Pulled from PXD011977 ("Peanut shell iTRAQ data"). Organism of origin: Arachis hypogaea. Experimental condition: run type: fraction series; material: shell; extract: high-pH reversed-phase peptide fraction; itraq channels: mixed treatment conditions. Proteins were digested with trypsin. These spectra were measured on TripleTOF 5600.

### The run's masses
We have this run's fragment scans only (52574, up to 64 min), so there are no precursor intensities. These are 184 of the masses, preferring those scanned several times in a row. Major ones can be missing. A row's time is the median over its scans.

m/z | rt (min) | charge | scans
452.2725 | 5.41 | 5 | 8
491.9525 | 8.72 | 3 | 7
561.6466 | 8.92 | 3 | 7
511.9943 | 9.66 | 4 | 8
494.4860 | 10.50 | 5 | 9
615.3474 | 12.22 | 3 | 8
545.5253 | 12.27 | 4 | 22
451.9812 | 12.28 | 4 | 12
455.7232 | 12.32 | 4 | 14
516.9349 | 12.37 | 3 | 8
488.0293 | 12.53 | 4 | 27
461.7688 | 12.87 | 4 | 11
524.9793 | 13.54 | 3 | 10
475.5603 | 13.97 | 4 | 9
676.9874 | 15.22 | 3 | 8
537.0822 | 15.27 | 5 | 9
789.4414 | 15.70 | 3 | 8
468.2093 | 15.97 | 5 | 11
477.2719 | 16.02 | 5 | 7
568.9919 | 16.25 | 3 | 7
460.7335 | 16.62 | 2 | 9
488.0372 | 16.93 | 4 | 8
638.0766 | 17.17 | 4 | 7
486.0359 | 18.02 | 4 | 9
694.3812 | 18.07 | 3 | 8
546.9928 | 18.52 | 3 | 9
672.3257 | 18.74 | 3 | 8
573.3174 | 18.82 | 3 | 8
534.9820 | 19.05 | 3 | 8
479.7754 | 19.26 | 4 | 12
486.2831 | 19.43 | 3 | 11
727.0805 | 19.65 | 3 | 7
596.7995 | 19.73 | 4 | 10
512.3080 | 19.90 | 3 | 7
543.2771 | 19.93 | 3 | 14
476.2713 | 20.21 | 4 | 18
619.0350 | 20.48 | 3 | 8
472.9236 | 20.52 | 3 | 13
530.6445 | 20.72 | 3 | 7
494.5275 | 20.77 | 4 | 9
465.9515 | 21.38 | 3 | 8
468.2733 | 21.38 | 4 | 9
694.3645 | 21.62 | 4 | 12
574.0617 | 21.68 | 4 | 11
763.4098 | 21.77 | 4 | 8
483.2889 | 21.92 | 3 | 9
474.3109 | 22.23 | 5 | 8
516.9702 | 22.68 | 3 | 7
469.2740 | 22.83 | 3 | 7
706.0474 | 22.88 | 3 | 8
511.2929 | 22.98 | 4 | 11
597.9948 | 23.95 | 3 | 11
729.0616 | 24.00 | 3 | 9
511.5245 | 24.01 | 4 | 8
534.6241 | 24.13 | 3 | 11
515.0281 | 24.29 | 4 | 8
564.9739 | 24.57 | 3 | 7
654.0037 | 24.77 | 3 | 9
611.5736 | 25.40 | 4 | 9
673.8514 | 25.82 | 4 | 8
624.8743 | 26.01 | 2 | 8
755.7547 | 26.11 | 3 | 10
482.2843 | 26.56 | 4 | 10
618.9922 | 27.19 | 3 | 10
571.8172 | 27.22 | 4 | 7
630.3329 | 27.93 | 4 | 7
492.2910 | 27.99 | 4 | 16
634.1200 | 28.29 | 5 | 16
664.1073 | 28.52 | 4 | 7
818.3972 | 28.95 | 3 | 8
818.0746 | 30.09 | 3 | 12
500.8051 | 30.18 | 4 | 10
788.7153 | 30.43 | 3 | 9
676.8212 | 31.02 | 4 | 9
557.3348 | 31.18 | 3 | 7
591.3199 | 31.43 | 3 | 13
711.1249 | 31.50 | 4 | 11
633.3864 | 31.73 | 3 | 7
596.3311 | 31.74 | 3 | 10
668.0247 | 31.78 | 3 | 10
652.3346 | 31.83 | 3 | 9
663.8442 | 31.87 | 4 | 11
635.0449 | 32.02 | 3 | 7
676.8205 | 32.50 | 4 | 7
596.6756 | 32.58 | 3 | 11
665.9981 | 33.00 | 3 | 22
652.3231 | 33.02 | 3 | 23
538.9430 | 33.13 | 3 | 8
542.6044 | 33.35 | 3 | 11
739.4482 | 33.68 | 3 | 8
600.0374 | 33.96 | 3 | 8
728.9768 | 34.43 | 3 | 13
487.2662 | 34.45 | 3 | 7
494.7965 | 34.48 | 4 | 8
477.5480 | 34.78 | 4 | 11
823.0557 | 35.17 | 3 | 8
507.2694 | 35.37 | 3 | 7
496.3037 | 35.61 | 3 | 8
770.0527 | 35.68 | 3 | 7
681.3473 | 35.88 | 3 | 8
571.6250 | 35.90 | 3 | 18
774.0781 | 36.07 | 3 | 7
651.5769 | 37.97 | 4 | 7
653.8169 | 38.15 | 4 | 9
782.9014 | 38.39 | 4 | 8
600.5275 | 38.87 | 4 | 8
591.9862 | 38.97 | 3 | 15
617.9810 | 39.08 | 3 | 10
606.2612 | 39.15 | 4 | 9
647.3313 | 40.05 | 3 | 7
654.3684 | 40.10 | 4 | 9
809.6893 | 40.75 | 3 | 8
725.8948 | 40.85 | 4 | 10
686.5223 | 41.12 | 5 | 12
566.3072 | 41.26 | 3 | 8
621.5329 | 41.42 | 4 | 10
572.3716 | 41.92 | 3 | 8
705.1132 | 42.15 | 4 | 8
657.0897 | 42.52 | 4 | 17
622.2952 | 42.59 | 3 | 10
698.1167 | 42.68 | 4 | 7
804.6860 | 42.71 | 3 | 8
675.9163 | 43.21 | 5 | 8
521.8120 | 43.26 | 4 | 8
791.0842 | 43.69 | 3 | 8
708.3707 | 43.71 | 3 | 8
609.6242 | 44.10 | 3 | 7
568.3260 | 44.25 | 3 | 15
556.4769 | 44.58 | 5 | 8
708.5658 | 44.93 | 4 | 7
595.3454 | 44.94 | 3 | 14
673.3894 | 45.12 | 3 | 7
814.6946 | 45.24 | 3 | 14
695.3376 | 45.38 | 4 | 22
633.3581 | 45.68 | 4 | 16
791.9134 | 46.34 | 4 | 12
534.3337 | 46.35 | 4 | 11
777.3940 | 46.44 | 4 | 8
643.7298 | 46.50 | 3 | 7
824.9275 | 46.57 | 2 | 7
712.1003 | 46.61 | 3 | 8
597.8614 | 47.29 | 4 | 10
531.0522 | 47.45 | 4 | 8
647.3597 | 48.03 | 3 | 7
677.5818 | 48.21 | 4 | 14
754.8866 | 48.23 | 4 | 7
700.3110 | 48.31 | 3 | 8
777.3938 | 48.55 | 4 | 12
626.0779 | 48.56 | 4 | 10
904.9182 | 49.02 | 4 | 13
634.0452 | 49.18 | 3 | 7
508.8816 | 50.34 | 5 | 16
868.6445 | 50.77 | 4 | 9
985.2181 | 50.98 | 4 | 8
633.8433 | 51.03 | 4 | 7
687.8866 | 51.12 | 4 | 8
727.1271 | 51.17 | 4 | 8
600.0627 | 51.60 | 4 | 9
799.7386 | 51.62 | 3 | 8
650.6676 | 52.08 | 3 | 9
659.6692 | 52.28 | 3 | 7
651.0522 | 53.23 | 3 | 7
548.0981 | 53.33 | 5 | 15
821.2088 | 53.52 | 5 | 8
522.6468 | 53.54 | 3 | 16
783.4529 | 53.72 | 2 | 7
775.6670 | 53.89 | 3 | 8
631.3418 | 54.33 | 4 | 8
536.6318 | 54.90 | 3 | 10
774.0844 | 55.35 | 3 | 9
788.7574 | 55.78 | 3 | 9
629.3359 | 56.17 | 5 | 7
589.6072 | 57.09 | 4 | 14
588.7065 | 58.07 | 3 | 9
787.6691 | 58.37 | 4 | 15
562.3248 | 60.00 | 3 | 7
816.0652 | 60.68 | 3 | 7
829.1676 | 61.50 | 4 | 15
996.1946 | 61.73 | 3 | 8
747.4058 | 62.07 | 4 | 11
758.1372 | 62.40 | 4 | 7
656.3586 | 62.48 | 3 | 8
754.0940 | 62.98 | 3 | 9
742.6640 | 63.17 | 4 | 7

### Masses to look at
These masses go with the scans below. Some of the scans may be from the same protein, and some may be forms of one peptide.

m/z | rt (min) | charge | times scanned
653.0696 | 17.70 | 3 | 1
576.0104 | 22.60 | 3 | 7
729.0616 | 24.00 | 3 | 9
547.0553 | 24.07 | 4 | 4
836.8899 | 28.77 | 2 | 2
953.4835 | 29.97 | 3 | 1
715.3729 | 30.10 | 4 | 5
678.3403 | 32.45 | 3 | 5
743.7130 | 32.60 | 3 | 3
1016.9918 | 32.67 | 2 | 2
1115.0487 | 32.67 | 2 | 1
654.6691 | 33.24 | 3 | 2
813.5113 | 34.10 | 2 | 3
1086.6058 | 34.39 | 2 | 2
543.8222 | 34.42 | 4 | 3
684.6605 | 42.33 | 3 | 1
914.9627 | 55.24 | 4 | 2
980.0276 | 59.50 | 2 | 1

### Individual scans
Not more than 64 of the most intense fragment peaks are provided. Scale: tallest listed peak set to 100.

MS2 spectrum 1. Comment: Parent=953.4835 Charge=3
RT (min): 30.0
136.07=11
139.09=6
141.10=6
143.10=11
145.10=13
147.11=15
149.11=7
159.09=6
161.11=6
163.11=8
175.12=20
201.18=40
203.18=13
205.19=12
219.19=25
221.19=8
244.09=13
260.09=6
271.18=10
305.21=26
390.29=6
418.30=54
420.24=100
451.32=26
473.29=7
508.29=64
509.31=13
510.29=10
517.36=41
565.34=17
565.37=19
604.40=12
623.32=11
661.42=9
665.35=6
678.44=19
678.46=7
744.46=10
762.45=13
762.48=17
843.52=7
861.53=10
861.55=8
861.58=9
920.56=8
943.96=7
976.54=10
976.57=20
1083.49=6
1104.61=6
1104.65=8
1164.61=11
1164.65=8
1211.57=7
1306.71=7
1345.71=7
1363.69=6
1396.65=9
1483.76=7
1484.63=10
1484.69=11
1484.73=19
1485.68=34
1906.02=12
Peak annotations: 451.32 y1, 678.44 y3, 920.56 y5, 1164.61 y7, 418.30 b1, 517.36 b2, 604.40 b3, 661.42 b4, 762.48 b5, 861.53 b6, 976.57 b7, 1104.61 b8, 1363.69 b11, 744.46 b5-H2O, 843.52 b6-H2O, 1345.71 b11-H2O, 244.09 int(DGA), 305.21 intact tag
Sequence: [+304.2054]-IVSGTVDQSDGAFLDENQLNK[+304.2054], probability 99%

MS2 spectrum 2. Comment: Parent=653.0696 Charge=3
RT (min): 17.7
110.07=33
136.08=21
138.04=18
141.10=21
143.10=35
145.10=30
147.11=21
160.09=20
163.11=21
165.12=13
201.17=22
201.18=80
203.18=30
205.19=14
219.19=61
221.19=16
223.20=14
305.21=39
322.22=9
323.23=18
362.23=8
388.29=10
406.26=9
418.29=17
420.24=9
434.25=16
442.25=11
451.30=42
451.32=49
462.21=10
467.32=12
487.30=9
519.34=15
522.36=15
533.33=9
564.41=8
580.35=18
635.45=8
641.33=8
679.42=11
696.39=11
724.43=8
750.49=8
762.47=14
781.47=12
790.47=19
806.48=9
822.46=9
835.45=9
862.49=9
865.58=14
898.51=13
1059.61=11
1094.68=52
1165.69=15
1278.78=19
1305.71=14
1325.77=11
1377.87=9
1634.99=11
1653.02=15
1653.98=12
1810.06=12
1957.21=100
Peak annotations: 451.32 y1, 580.35 y2, 679.42 y3, 762.47 y8(2+), 434.25 b1, 1094.68 b4, 1165.69 b5, 1278.78 b6, 1377.87 b7, 406.26 a1, 305.21 intact tag
Sequence: [+304.2054]-EK[+304.2054]LDALVEK[+304.2054], probability 95%

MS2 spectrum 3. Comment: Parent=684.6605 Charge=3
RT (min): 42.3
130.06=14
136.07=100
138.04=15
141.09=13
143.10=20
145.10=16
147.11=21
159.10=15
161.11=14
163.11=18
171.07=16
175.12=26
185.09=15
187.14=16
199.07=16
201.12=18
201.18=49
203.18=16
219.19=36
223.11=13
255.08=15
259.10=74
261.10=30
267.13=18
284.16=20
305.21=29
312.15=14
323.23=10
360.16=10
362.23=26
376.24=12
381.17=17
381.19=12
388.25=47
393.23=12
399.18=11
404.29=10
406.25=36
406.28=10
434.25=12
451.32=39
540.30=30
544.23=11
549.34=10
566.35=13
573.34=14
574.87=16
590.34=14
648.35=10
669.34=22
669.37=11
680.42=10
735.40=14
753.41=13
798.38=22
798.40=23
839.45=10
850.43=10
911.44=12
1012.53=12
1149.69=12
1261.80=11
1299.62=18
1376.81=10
Peak annotations: no ion series assigned
Sequence: not identified

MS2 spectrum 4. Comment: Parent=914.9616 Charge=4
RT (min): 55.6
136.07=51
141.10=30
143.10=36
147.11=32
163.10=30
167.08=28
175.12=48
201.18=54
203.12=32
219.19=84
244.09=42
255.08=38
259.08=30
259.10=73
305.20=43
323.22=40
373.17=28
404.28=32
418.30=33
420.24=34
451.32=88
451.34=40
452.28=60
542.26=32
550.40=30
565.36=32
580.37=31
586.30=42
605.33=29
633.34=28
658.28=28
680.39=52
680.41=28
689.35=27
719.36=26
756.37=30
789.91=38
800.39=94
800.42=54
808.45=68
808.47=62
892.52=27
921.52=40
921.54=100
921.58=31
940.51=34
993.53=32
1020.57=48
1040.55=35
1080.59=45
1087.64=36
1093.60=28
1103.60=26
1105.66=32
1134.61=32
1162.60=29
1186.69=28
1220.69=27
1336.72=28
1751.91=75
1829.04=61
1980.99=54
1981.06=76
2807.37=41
Peak annotations: no ion series assigned
Sequence: no confident match

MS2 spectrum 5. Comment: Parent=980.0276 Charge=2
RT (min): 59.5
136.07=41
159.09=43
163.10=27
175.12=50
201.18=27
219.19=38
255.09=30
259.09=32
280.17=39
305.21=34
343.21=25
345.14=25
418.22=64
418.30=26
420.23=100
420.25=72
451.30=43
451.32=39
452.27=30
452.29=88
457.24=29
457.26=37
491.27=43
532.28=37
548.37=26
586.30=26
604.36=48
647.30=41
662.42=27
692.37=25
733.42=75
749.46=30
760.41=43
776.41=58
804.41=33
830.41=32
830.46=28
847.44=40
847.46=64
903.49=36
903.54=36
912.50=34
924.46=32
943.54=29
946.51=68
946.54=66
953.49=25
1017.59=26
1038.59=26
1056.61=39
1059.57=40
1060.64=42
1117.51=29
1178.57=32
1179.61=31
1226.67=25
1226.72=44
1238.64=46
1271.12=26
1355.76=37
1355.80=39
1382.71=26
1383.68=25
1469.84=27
Peak annotations: 175.12 y1, 343.21 y3, 457.26 y4, 586.30 y5, 830.41 y7, 1056.61 y9, 1226.72 y11, 1355.76 y12, 420.25 b1, 604.36 b3, 733.42 b4, 903.54 b6, 1038.59 y9-H2O, 1355.80 b10-H2O
Sequence: [+304.2054]-DAIEAVLLMIENPAR, probability 99%

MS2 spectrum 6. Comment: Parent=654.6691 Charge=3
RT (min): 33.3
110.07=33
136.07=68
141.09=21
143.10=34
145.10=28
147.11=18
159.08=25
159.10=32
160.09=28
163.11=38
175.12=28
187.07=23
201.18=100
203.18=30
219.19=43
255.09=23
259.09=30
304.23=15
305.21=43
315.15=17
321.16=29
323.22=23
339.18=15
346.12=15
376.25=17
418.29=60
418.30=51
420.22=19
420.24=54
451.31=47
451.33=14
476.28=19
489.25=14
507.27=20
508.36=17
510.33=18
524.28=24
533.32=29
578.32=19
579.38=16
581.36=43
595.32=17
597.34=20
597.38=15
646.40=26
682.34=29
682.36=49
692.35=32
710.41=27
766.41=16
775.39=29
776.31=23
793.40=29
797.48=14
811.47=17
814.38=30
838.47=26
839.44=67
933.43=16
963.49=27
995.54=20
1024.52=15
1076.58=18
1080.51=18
Peak annotations: 175.12 y1, 524.28 y4, 595.32 y5, 682.36 y6, 1024.52 y10, 418.30 b1, 581.36 b2, 710.41 b3, 839.44 b4, 995.54 b6, 321.16 y2-NH3, 420.22 y3-NH3, 682.34 y13-H2O(2+), 305.21 intact tag
Sequence: [+304.2054]-LYEEVGEGVSASVYR, probability 99%

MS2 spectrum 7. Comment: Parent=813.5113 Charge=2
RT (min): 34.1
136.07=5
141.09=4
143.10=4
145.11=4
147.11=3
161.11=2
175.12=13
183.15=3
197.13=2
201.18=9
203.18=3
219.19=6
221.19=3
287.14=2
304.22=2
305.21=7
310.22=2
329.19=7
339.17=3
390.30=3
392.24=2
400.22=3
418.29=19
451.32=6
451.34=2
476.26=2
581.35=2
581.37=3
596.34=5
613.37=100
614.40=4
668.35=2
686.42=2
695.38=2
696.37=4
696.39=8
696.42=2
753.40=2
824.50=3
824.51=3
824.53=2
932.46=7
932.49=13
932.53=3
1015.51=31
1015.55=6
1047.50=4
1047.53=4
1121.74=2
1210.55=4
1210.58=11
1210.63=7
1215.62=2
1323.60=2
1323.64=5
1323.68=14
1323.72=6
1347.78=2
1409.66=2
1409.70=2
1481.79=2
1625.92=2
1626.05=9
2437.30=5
Peak annotations: no ion series assigned
Sequence: unidentified

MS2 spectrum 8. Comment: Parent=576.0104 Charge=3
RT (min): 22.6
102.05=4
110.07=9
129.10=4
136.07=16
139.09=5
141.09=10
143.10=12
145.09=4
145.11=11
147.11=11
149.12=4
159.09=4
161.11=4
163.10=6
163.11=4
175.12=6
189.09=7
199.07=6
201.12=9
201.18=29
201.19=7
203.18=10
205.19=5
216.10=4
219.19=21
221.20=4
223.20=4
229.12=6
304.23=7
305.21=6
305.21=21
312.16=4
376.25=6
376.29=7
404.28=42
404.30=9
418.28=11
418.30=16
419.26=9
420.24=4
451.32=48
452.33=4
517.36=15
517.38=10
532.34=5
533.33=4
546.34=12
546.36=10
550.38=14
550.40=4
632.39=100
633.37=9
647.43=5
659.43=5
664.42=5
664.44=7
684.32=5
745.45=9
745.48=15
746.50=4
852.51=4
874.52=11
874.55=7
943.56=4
Peak annotations: 451.32 y1, 550.38 y2, 664.42 y3, 852.51 y5, 404.28 b1, 517.36 b2, 632.39 b3, 745.48 b4, 874.52 b5, 376.29 a1, 305.21 intact tag
Sequence: [+304.2054]-VLDLESTNVK[+304.2054], probability 99%

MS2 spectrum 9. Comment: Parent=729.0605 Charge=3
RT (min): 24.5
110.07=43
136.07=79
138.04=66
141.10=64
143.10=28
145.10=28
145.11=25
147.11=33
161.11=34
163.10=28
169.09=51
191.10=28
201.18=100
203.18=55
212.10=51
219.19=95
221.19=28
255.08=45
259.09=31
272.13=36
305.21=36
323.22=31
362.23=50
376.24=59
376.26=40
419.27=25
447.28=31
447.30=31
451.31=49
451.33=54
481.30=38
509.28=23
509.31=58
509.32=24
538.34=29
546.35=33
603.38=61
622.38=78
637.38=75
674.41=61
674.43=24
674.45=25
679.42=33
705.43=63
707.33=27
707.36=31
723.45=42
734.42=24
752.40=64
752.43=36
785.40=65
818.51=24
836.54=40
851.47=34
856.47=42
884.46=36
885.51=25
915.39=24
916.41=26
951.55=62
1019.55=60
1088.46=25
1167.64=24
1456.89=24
Peak annotations: 451.31 y1, 637.38 y3, 752.40 y4, 851.47 y5, 1019.55 y7, 362.23 b1, 509.31 b2, 622.38 b3, 951.55 b6, 705.43 b4-H2O, 818.51 b5-H2O, 481.30 a2
Sequence: [+304.2054]-GFLTIN[+0.9840]SQPAVN[+0.9840]GEK[+304.2054], probability 98%

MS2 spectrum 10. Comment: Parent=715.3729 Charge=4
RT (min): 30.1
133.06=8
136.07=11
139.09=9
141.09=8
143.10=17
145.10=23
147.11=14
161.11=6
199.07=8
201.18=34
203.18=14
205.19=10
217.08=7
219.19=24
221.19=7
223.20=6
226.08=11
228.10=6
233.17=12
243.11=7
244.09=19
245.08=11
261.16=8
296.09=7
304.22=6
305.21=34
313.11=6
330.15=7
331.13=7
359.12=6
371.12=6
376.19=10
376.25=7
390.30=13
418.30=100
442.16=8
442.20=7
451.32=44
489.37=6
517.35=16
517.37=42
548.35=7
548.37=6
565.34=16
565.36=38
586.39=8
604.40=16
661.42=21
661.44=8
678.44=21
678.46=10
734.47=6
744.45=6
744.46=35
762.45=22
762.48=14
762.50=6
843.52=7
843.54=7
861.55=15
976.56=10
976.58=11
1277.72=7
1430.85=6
The same neutral mass as scan 1, at another charge and at about the same time. The peaks in common include scan 1's b2, b3, b4, b5, b6, b7, y1 and y3.
Peak annotations: 451.32 y1, 565.36 y2, 678.44 y3, 1277.72 y8, 418.30 b1, 517.37 b2, 604.40 b3, 661.42 b4, 762.48 b5, 861.55 b6, 976.56 b7, 586.39 b3-H2O, 744.45 b5-H2O, 843.52 b6-H2O, 390.30 a1, 489.37 a2, 734.47 a5, 244.09 int(DQ), 313.11 int(DQS-H2O), 331.13 int(DQS), 359.12 int(DEN), 376.19 int(FLD)
Sequence: [+304.2054]-IVSGTVDQSDGAFLDENQLNK[+304.2054], probability 99%

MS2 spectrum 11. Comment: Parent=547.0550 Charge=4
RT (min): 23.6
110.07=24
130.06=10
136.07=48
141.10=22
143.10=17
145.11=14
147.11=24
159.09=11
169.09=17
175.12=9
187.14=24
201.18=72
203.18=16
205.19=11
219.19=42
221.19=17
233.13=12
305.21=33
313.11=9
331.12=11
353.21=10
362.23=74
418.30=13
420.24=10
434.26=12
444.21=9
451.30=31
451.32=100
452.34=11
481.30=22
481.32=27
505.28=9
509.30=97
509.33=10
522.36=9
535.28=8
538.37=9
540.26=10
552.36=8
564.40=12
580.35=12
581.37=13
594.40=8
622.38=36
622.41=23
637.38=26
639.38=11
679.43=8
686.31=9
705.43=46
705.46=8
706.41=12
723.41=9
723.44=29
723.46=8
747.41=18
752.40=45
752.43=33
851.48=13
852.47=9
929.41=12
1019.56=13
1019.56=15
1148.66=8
Peak annotations: 451.32 y1, 580.35 y2, 637.38 y3, 752.40 y4, 851.48 y5, 1019.56 y7, 362.23 b1, 509.30 b2, 622.38 b3, 723.44 b4, 705.43 b4-H2O, 594.40 a3, 305.21 intact tag
Sequence: [+304.2054]-GFLTINSQPAVN[+0.9840]GEK[+304.2054] via the M+1 peak, probability 70%; else [+304.2054]-GFLTIN[+0.9840]SQPAVN[+0.9840]GEK[+304.2054], probability 10%; else [+304.2054]-GFLTINSQ[+0.9840]PAVN[+0.9840]GEK[+304.2054], probability 5%

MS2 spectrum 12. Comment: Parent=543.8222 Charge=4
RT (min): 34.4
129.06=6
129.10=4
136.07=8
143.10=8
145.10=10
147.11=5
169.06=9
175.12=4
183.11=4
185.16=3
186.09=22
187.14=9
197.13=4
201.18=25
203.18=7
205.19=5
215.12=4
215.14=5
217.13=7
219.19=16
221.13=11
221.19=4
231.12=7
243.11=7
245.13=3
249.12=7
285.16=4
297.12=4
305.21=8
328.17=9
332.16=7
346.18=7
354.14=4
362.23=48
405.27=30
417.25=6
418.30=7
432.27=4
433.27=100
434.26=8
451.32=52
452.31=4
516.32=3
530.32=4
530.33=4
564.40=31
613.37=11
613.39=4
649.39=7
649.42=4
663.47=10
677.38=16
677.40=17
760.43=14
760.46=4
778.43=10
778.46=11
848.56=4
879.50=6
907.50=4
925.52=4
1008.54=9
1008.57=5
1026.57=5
Peak annotations: 451.32 y1, 564.40 y2, 663.47 y3, 848.56 y5, 362.23 b1, 433.27 b2, 530.32 b3, 677.38 b4, 778.43 b5, 925.52 b6, 1026.57 b7, 760.43 b5-H2O, 907.50 b6-H2O, 1008.54 b7-H2O, 405.27 a2, 186.09 int(GQ), 187.14 int(TL-CO), 197.13 int(TL-H2O), 215.14 int(TL), 217.13 int(PF-CO), 221.13 int(FT-CO), 243.11 int(GQG), 245.13 int(PF), 249.12 int(FT), 285.16 int(GQV), 328.17 int(PFT-H2O), 346.18 int(PFT)
Sequence: [+304.2054]-GAPFTFTLGQGQVIK[+304.2054], probability 99%

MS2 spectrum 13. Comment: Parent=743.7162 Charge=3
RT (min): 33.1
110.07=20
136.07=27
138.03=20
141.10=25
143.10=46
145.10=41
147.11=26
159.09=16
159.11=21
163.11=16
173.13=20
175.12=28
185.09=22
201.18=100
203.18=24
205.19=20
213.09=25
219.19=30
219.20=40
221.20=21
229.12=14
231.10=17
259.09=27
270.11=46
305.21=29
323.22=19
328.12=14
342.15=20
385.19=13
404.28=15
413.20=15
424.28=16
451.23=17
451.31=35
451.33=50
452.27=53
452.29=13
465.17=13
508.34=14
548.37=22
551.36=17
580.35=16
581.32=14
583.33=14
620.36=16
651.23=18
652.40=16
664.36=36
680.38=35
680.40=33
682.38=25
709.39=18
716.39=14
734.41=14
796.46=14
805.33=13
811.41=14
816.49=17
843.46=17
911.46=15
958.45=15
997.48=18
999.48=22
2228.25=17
Peak annotations: 451.33 y1, 580.35 y2, 709.39 y3, 452.27 b1, 551.36 b2, 680.40 b3, 843.46 b4, 424.28 a1, 652.40 a3, 136.07 Imm-Y
Sequence: [+304.2054]-FVEYDTNFSIEEK[+304.2054], probability 98%

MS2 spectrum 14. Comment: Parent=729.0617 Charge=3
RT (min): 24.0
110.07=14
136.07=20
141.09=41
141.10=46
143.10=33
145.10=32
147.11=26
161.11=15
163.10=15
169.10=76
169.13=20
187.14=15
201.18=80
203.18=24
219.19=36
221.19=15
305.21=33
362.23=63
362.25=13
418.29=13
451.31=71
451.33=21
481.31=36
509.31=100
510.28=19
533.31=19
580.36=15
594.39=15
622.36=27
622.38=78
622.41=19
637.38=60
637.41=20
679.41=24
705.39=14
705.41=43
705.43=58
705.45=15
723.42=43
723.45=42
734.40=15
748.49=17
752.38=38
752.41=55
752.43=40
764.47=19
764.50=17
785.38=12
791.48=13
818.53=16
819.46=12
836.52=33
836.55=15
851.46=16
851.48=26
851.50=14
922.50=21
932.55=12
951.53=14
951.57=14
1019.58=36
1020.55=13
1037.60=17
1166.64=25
The same precursor as scan 9 and at about the same time. Shared peaks include that scan's b2, b3, b6, y1, y3, y4 and y5.
Peak annotations: 451.31 y1, 580.36 y2, 637.38 y3, 752.41 y4, 851.48 y5, 922.50 y6, 1019.58 y7, 510.28 y7(2+), 509.31 b2, 622.38 b3, 723.42 b4, 836.52 b5, 951.53 b6, 1166.64 b8, 734.40 y4-H2O, 705.43 b4-H2O, 1020.55 b7-H2O, 481.31 a2, 594.39 a3, 305.21 intact tag
Sequence: [+304.2054]-GFLTIN[+0.9840]SQPAVN[+0.9840]GEK[+304.2054], probability 65%; else [+304.2054]-GFLTINSQ[+0.9840]PAVN[+0.9840]GEK[+304.2054], probability 20%; else [+304.2054]-GFLTINSQPAVN[+0.9840]GEK[+304.2054] via the M+1 peak, probability 15%

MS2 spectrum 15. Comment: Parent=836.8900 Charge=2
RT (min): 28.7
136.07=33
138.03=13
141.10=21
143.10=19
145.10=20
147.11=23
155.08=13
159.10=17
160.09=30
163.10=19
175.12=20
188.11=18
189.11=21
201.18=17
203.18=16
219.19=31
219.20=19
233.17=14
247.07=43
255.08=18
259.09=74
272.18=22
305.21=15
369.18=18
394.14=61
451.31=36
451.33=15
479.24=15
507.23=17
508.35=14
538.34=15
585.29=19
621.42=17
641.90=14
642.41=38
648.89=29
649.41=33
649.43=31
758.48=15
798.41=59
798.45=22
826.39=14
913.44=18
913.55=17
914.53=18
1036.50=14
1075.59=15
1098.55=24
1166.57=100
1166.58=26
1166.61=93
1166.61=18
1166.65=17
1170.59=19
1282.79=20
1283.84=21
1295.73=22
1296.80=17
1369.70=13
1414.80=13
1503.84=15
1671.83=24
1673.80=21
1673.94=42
Peak annotations: 175.12 y1, 272.18 y2, 798.41 y8, 913.44 y9, 1166.58 y12, 247.07 b2, 394.14 b3, 507.23 b4
Sequence: MDFIPGVDGPSEGVPR, probability 85%; else anything else, probability 15%

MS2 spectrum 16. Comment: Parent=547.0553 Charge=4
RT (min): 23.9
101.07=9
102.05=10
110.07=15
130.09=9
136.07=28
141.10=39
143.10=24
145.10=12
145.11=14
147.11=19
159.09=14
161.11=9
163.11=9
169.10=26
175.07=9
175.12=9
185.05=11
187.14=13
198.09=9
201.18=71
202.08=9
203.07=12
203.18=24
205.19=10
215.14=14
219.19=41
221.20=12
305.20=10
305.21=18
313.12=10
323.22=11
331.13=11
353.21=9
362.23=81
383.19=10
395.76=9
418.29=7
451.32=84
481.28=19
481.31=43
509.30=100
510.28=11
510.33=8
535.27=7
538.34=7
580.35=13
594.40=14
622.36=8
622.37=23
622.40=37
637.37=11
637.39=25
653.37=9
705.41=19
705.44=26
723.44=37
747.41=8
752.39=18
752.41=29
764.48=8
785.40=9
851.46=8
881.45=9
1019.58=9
Peak annotations: 451.32 y1, 580.35 y2, 637.39 y3, 752.41 y4, 851.46 y5, 1019.58 y7, 510.28 y7(2+), 362.23 b1, 509.30 b2, 622.40 b3, 723.44 b4, 705.44 b4-H2O, 481.31 a2, 594.40 a3, 169.10 int(PA), 383.19 int(PAVN[+0.9840]), 101.07 Imm-Q, 102.05 Imm-E
Sequence: [+304.2054]-GFLTINSQPAVN[+0.9840]GEK[+304.2054] via the M+1 peak, probability 70%; else [+304.2054]-GFLTIN[+0.9840]SQPAVN[+0.9840]GEK[+304.2054], probability 10%; else anything else, probability 20%
The 1 Da shift has two readings: isotope or deamidation.

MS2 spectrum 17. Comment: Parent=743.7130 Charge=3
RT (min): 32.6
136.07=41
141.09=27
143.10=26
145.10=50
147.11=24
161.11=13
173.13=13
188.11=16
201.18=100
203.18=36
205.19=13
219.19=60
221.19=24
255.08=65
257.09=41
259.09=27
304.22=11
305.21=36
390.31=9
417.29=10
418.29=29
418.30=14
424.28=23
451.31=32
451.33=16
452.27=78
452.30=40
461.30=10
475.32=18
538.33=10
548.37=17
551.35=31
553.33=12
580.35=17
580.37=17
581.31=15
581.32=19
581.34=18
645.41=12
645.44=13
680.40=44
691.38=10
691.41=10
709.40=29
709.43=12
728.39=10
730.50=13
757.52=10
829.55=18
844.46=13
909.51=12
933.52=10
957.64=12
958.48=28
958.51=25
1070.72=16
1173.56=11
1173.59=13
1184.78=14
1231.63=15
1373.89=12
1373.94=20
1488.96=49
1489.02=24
Same precursor as scan 13. The peaks in common include scan 13's b1, b2, b3, y2 and y3.
Peak annotations: 451.31 y1, 580.35 y2, 709.40 y3, 909.51 y5, 452.27 b1, 551.35 b2, 680.40 b3, 958.48 b5, 1173.59 b7, 691.38 y3-H2O, 424.28 a1, 136.07 Imm-Y
Sequence: [+304.2054]-FVEYDTNFSIEEK[+304.2054], probability 99%

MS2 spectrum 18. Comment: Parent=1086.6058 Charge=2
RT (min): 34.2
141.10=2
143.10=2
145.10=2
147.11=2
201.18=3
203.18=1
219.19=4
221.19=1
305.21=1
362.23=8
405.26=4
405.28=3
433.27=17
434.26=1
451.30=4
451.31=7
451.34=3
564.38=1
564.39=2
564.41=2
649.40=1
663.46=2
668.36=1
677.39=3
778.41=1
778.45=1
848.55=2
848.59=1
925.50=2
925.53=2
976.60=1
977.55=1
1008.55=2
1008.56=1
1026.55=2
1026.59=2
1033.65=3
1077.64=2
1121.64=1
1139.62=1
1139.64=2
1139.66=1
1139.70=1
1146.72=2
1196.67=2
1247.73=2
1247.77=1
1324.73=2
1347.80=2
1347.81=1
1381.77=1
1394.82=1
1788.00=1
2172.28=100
Same neutral mass as scan 12, in a different charge state and at about the same time. Shared peaks include that scan's b4, b5, b6, b7, y1, y2, y3 and y5.
Peak annotations: 451.31 y1, 564.41 y2, 663.46 y3, 848.55 y5, 976.60 y6, 1033.65 y7, 1146.72 y8, 1247.77 y9, 1394.82 y10, 362.23 b1, 433.27 b2, 677.39 b4, 778.45 b5, 925.50 b6, 1026.55 b7, 1139.64 b8, 1196.67 b9, 1324.73 b10, 1008.55 b7-H2O, 1121.64 b8-H2O, 405.28 a2, 1077.64 precursor-H2O(2+), 2172.28 precursor, 305.21 intact tag
Sequence: [+304.2054]-GAPFTFTLGQGQVIK[+304.2054], probability 99%

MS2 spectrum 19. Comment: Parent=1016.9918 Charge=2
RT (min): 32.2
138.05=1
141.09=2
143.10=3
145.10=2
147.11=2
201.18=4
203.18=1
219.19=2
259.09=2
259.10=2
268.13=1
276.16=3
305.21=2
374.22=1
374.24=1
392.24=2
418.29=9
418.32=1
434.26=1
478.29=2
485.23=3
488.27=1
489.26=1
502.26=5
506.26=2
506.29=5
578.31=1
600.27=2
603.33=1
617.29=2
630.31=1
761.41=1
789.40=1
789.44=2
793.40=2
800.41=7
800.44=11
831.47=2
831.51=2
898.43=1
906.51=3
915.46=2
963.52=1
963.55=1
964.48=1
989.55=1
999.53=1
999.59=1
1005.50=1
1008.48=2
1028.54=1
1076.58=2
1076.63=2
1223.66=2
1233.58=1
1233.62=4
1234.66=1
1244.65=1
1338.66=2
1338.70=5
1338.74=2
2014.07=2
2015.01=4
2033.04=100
Peak annotations: 276.16 y2, 502.26 y4, 630.31 y5, 800.44 y7, 915.46 y8, 1028.54 y9, 392.24 b1, 506.29 b2, 603.33 b3, 1005.50 b6, 1233.62 b8, 485.23 y4-NH3, 898.43 y8-NH3, 506.26 y9-NH3(2+), 488.27 b2-H2O, 489.26 b2-NH3, 478.29 a2, 1008.48 precursor-NH3(2+)
Sequence: [+304.2054]-SNPWSELDGLQPETR, probability 99%

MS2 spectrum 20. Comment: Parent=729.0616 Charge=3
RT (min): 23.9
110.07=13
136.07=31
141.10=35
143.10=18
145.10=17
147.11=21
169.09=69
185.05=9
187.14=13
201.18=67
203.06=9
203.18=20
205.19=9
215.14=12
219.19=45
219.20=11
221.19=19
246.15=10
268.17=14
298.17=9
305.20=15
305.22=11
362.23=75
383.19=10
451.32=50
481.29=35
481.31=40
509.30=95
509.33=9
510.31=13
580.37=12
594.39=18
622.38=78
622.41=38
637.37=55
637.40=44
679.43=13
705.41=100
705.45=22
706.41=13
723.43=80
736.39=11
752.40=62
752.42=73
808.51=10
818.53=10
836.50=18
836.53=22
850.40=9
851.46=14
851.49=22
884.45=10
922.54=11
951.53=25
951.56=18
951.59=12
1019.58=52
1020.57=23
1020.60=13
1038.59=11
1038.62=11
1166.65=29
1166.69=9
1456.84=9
The same precursor as scan 9. The peaks in common include that scan's b1, b2, b3, b6, y1, y3 and y5.
Peak annotations: 451.32 y1, 580.37 y2, 637.40 y3, 752.42 y4, 851.49 y5, 922.54 y6, 1019.58 y7, 362.23 b1, 509.30 b2, 622.38 b3, 723.43 b4, 836.53 b5, 951.53 b6, 1038.59 b7, 1166.65 b8, 705.41 b4-H2O, 818.53 b5-H2O, 1020.57 b7-H2O, 481.31 a2, 594.39 a3, 268.17 int(PAV), 383.19 int(PAVN[+0.9840]), 305.22 intact tag
Sequence: [+304.2054]-GFLTIN[+0.9840]SQPAVN[+0.9840]GEK[+304.2054], probability 99%

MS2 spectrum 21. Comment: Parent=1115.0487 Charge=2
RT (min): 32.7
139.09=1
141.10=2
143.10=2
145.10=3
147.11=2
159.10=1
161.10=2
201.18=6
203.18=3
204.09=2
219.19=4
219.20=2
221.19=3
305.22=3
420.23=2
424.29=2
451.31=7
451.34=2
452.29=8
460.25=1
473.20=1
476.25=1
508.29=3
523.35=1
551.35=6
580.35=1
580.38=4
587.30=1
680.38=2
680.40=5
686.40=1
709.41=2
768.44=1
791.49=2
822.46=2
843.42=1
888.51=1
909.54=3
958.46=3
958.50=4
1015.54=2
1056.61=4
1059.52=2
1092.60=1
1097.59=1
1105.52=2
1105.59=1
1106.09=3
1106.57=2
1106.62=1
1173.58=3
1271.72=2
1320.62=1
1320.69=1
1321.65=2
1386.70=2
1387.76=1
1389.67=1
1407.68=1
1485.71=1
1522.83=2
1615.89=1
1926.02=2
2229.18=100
The same neutral mass as scan 17, at another charge and at about the same time. Shared peaks include that scan's b2, b3, b5, b7, y1 and y3.
Peak annotations: 451.31 y1, 709.41 y3, 909.54 y5, 1056.61 y6, 1386.70 y9, 452.29 b1, 551.35 b2, 680.40 b3, 958.50 b5, 1059.52 b6, 1173.58 b7, 1320.62 b8, 1407.68 b9, 1389.67 b9-H2O, 424.29 a1, 523.35 a2, 1106.09 precursor-H2O(2+), 1106.57 precursor-NH3(2+), 2229.18 precursor, 305.22 intact tag
Sequence: [+304.2054]-FVEYDTNFSIEEK[+304.2054], probability 99%

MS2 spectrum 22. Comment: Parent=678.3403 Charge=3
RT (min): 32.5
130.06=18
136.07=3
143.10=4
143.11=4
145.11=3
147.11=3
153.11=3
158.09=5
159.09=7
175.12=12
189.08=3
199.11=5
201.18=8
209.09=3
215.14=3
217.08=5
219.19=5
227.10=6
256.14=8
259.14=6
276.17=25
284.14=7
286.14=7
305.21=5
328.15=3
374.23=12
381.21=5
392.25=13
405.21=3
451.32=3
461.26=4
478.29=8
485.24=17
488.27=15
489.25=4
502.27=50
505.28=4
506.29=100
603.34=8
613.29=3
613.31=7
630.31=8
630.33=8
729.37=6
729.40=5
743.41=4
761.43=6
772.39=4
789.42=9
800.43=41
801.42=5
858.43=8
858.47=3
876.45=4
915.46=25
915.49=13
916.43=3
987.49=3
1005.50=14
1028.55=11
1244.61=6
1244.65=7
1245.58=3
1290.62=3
The same neutral mass as scan 19, in a different charge state and at about the same time. The peaks in common include that scan's b3, b6, y2, y4, y5, y7, y8 and y9.
Peak annotations: 175.12 y1, 276.17 y2, 405.21 y3, 502.27 y4, 630.31 y5, 743.41 y6, 800.43 y7, 915.46 y8, 1028.55 y9, 1244.61 y11, 392.25 b1, 506.29 b2, 603.34 b3, 789.42 b4, 876.45 b5, 1005.50 b6, 1290.62 b9, 158.09 y1-NH3, 259.14 y2-NH3, 485.24 y4-NH3, 613.29 y5-NH3, 488.27 b2-H2O, 772.39 b4-NH3, 858.43 b5-H2O, 987.49 b6-H2O, 478.29 a2, 761.43 a4, 199.11 int(PE-CO), 209.09 int(PE-H2O), 227.10 int(PE), 286.14 int(LDG), 328.15 int(PET), 159.09 Imm-W, 305.21 intact tag
Sequence: [+304.2054]-SNPWSELDGLQPETR, probability 99%

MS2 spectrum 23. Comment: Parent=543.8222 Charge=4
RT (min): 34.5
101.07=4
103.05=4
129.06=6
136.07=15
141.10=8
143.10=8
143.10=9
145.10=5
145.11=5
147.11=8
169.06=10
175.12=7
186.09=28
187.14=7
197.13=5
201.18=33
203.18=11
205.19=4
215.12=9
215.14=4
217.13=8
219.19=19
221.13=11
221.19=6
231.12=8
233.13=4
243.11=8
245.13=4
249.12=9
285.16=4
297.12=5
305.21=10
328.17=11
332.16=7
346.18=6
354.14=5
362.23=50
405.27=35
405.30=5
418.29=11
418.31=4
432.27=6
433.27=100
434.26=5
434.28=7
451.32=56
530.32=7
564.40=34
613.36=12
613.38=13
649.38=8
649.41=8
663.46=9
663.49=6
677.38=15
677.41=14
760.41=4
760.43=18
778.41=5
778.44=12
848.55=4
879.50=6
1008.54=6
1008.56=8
Same precursor as scan 12 and at about the same time. Shared peaks include that scan's b1, b2, b3, b4, b5, y1, y2 and y5.
Peak annotations: 451.32 y1, 564.40 y2, 848.55 y5, 362.23 b1, 433.27 b2, 530.32 b3, 677.38 b4, 778.44 b5, 760.43 b5-H2O, 1008.54 b7-H2O, 405.27 a2, 186.09 int(GQ), 187.14 int(TL-CO), 215.14 int(TL), 217.13 int(PF-CO), 221.13 int(FT-CO), 231.12 int(FT-H2O), 243.11 int(GQG), 245.13 int(PF), 249.12 int(FT), 285.16 int(GQV), 328.17 int(PFT-H2O), 346.18 int(PFT), 101.07 Imm-Q, 305.21 intact tag
Sequence: [+304.2054]-GAPFTFTLGQGQVIK[+304.2054], probability 99%

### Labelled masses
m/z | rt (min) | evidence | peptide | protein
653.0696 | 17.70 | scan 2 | [+304.2054]-EK[+304.2054]LDALVEK[+304.2054] | Methylenetetrahydrofolate reductase (A0A445ETR1)
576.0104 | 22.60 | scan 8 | [+304.2054]-VLDLESTNVK[+304.2054] | peptidylprolyl isomerase (A0A445BN90)
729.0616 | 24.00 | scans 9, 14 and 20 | [+304.2054]-GFLTIN[+0.9840]SQPAVN[+0.9840]GEK[+304.2054] | Methylenetetrahydrofolate reductase (A0A445ETR1)
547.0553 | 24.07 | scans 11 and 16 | [+304.2054]-GFLTINSQPAVN[+0.9840]GEK[+304.2054] via the M+1 peak (uncertain) | Methylenetetrahydrofolate reductase (A0A445ETR1)
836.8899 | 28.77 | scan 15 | MDFIPGVDGPSEGVPR | UDP-glucuronate decarboxylase (A0A445E4X9)
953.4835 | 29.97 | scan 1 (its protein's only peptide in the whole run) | [+304.2054]-IVSGTVDQSDGAFLDENQLNK[+304.2054] | Ferredoxin (A0A445E4Z6) (rests on one peptide)
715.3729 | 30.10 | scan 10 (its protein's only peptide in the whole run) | [+304.2054]-IVSGTVDQSDGAFLDENQLNK[+304.2054] | Ferredoxin (A0A445E4Z6) (rests on one peptide)
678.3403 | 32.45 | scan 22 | [+304.2054]-SNPWSELDGLQPETR | Methylenetetrahydrofolate reductase (A0A445ETR1)
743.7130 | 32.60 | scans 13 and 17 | [+304.2054]-FVEYDTNFSIEEK[+304.2054] | a variant or close relative of peptidylprolyl isomerase (A0A445BN90)
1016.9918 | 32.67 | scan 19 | [+304.2054]-SNPWSELDGLQPETR | Methylenetetrahydrofolate reductase (A0A445ETR1)
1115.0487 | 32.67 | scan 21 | [+304.2054]-FVEYDTNFSIEEK[+304.2054] | a variant or close relative of peptidylprolyl isomerase (A0A445BN90)
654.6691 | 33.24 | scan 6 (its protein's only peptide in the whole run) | [+304.2054]-LYEEVGEGVSASVYR | Protein kinase domain-containing protein (A0A444YZ99) (rests on one peptide)
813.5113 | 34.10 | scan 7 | no label | -
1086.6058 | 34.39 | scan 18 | [+304.2054]-GAPFTFTLGQGQVIK[+304.2054] | peptidylprolyl isomerase (A0A445BN90)
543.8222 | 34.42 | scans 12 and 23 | [+304.2054]-GAPFTFTLGQGQVIK[+304.2054] | peptidylprolyl isomerase (A0A445BN90)
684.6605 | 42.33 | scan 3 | no label | -
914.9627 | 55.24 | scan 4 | no label | -
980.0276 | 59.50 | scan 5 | [+304.2054]-DAIEAVLLMIENPAR | a variant or close relative of UDP-glucuronate decarboxylase (A0A445E4X9)

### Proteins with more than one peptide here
- Scans 2, 9, 11, 14, 16, 19, 20 and 22: 3 peptides of Methylenetetrahydrofolate reductase (Ahy_A01g003736, A0A445ETR1). These scans cover residues 410-424, 437-451 and 479-487 of its 596 residues.
- Scans 5 and 15: 2 peptides of UDP-glucuronate decarboxylase (Ahy_A03g016988, A0A445E4X9) or of its close relatives.
- Scans 8, 12, 13, 17, 18, 21 and 23: 3 peptides of peptidylprolyl isomerase (Ahy_A09g045817, A0A445BN90) or of its close relatives.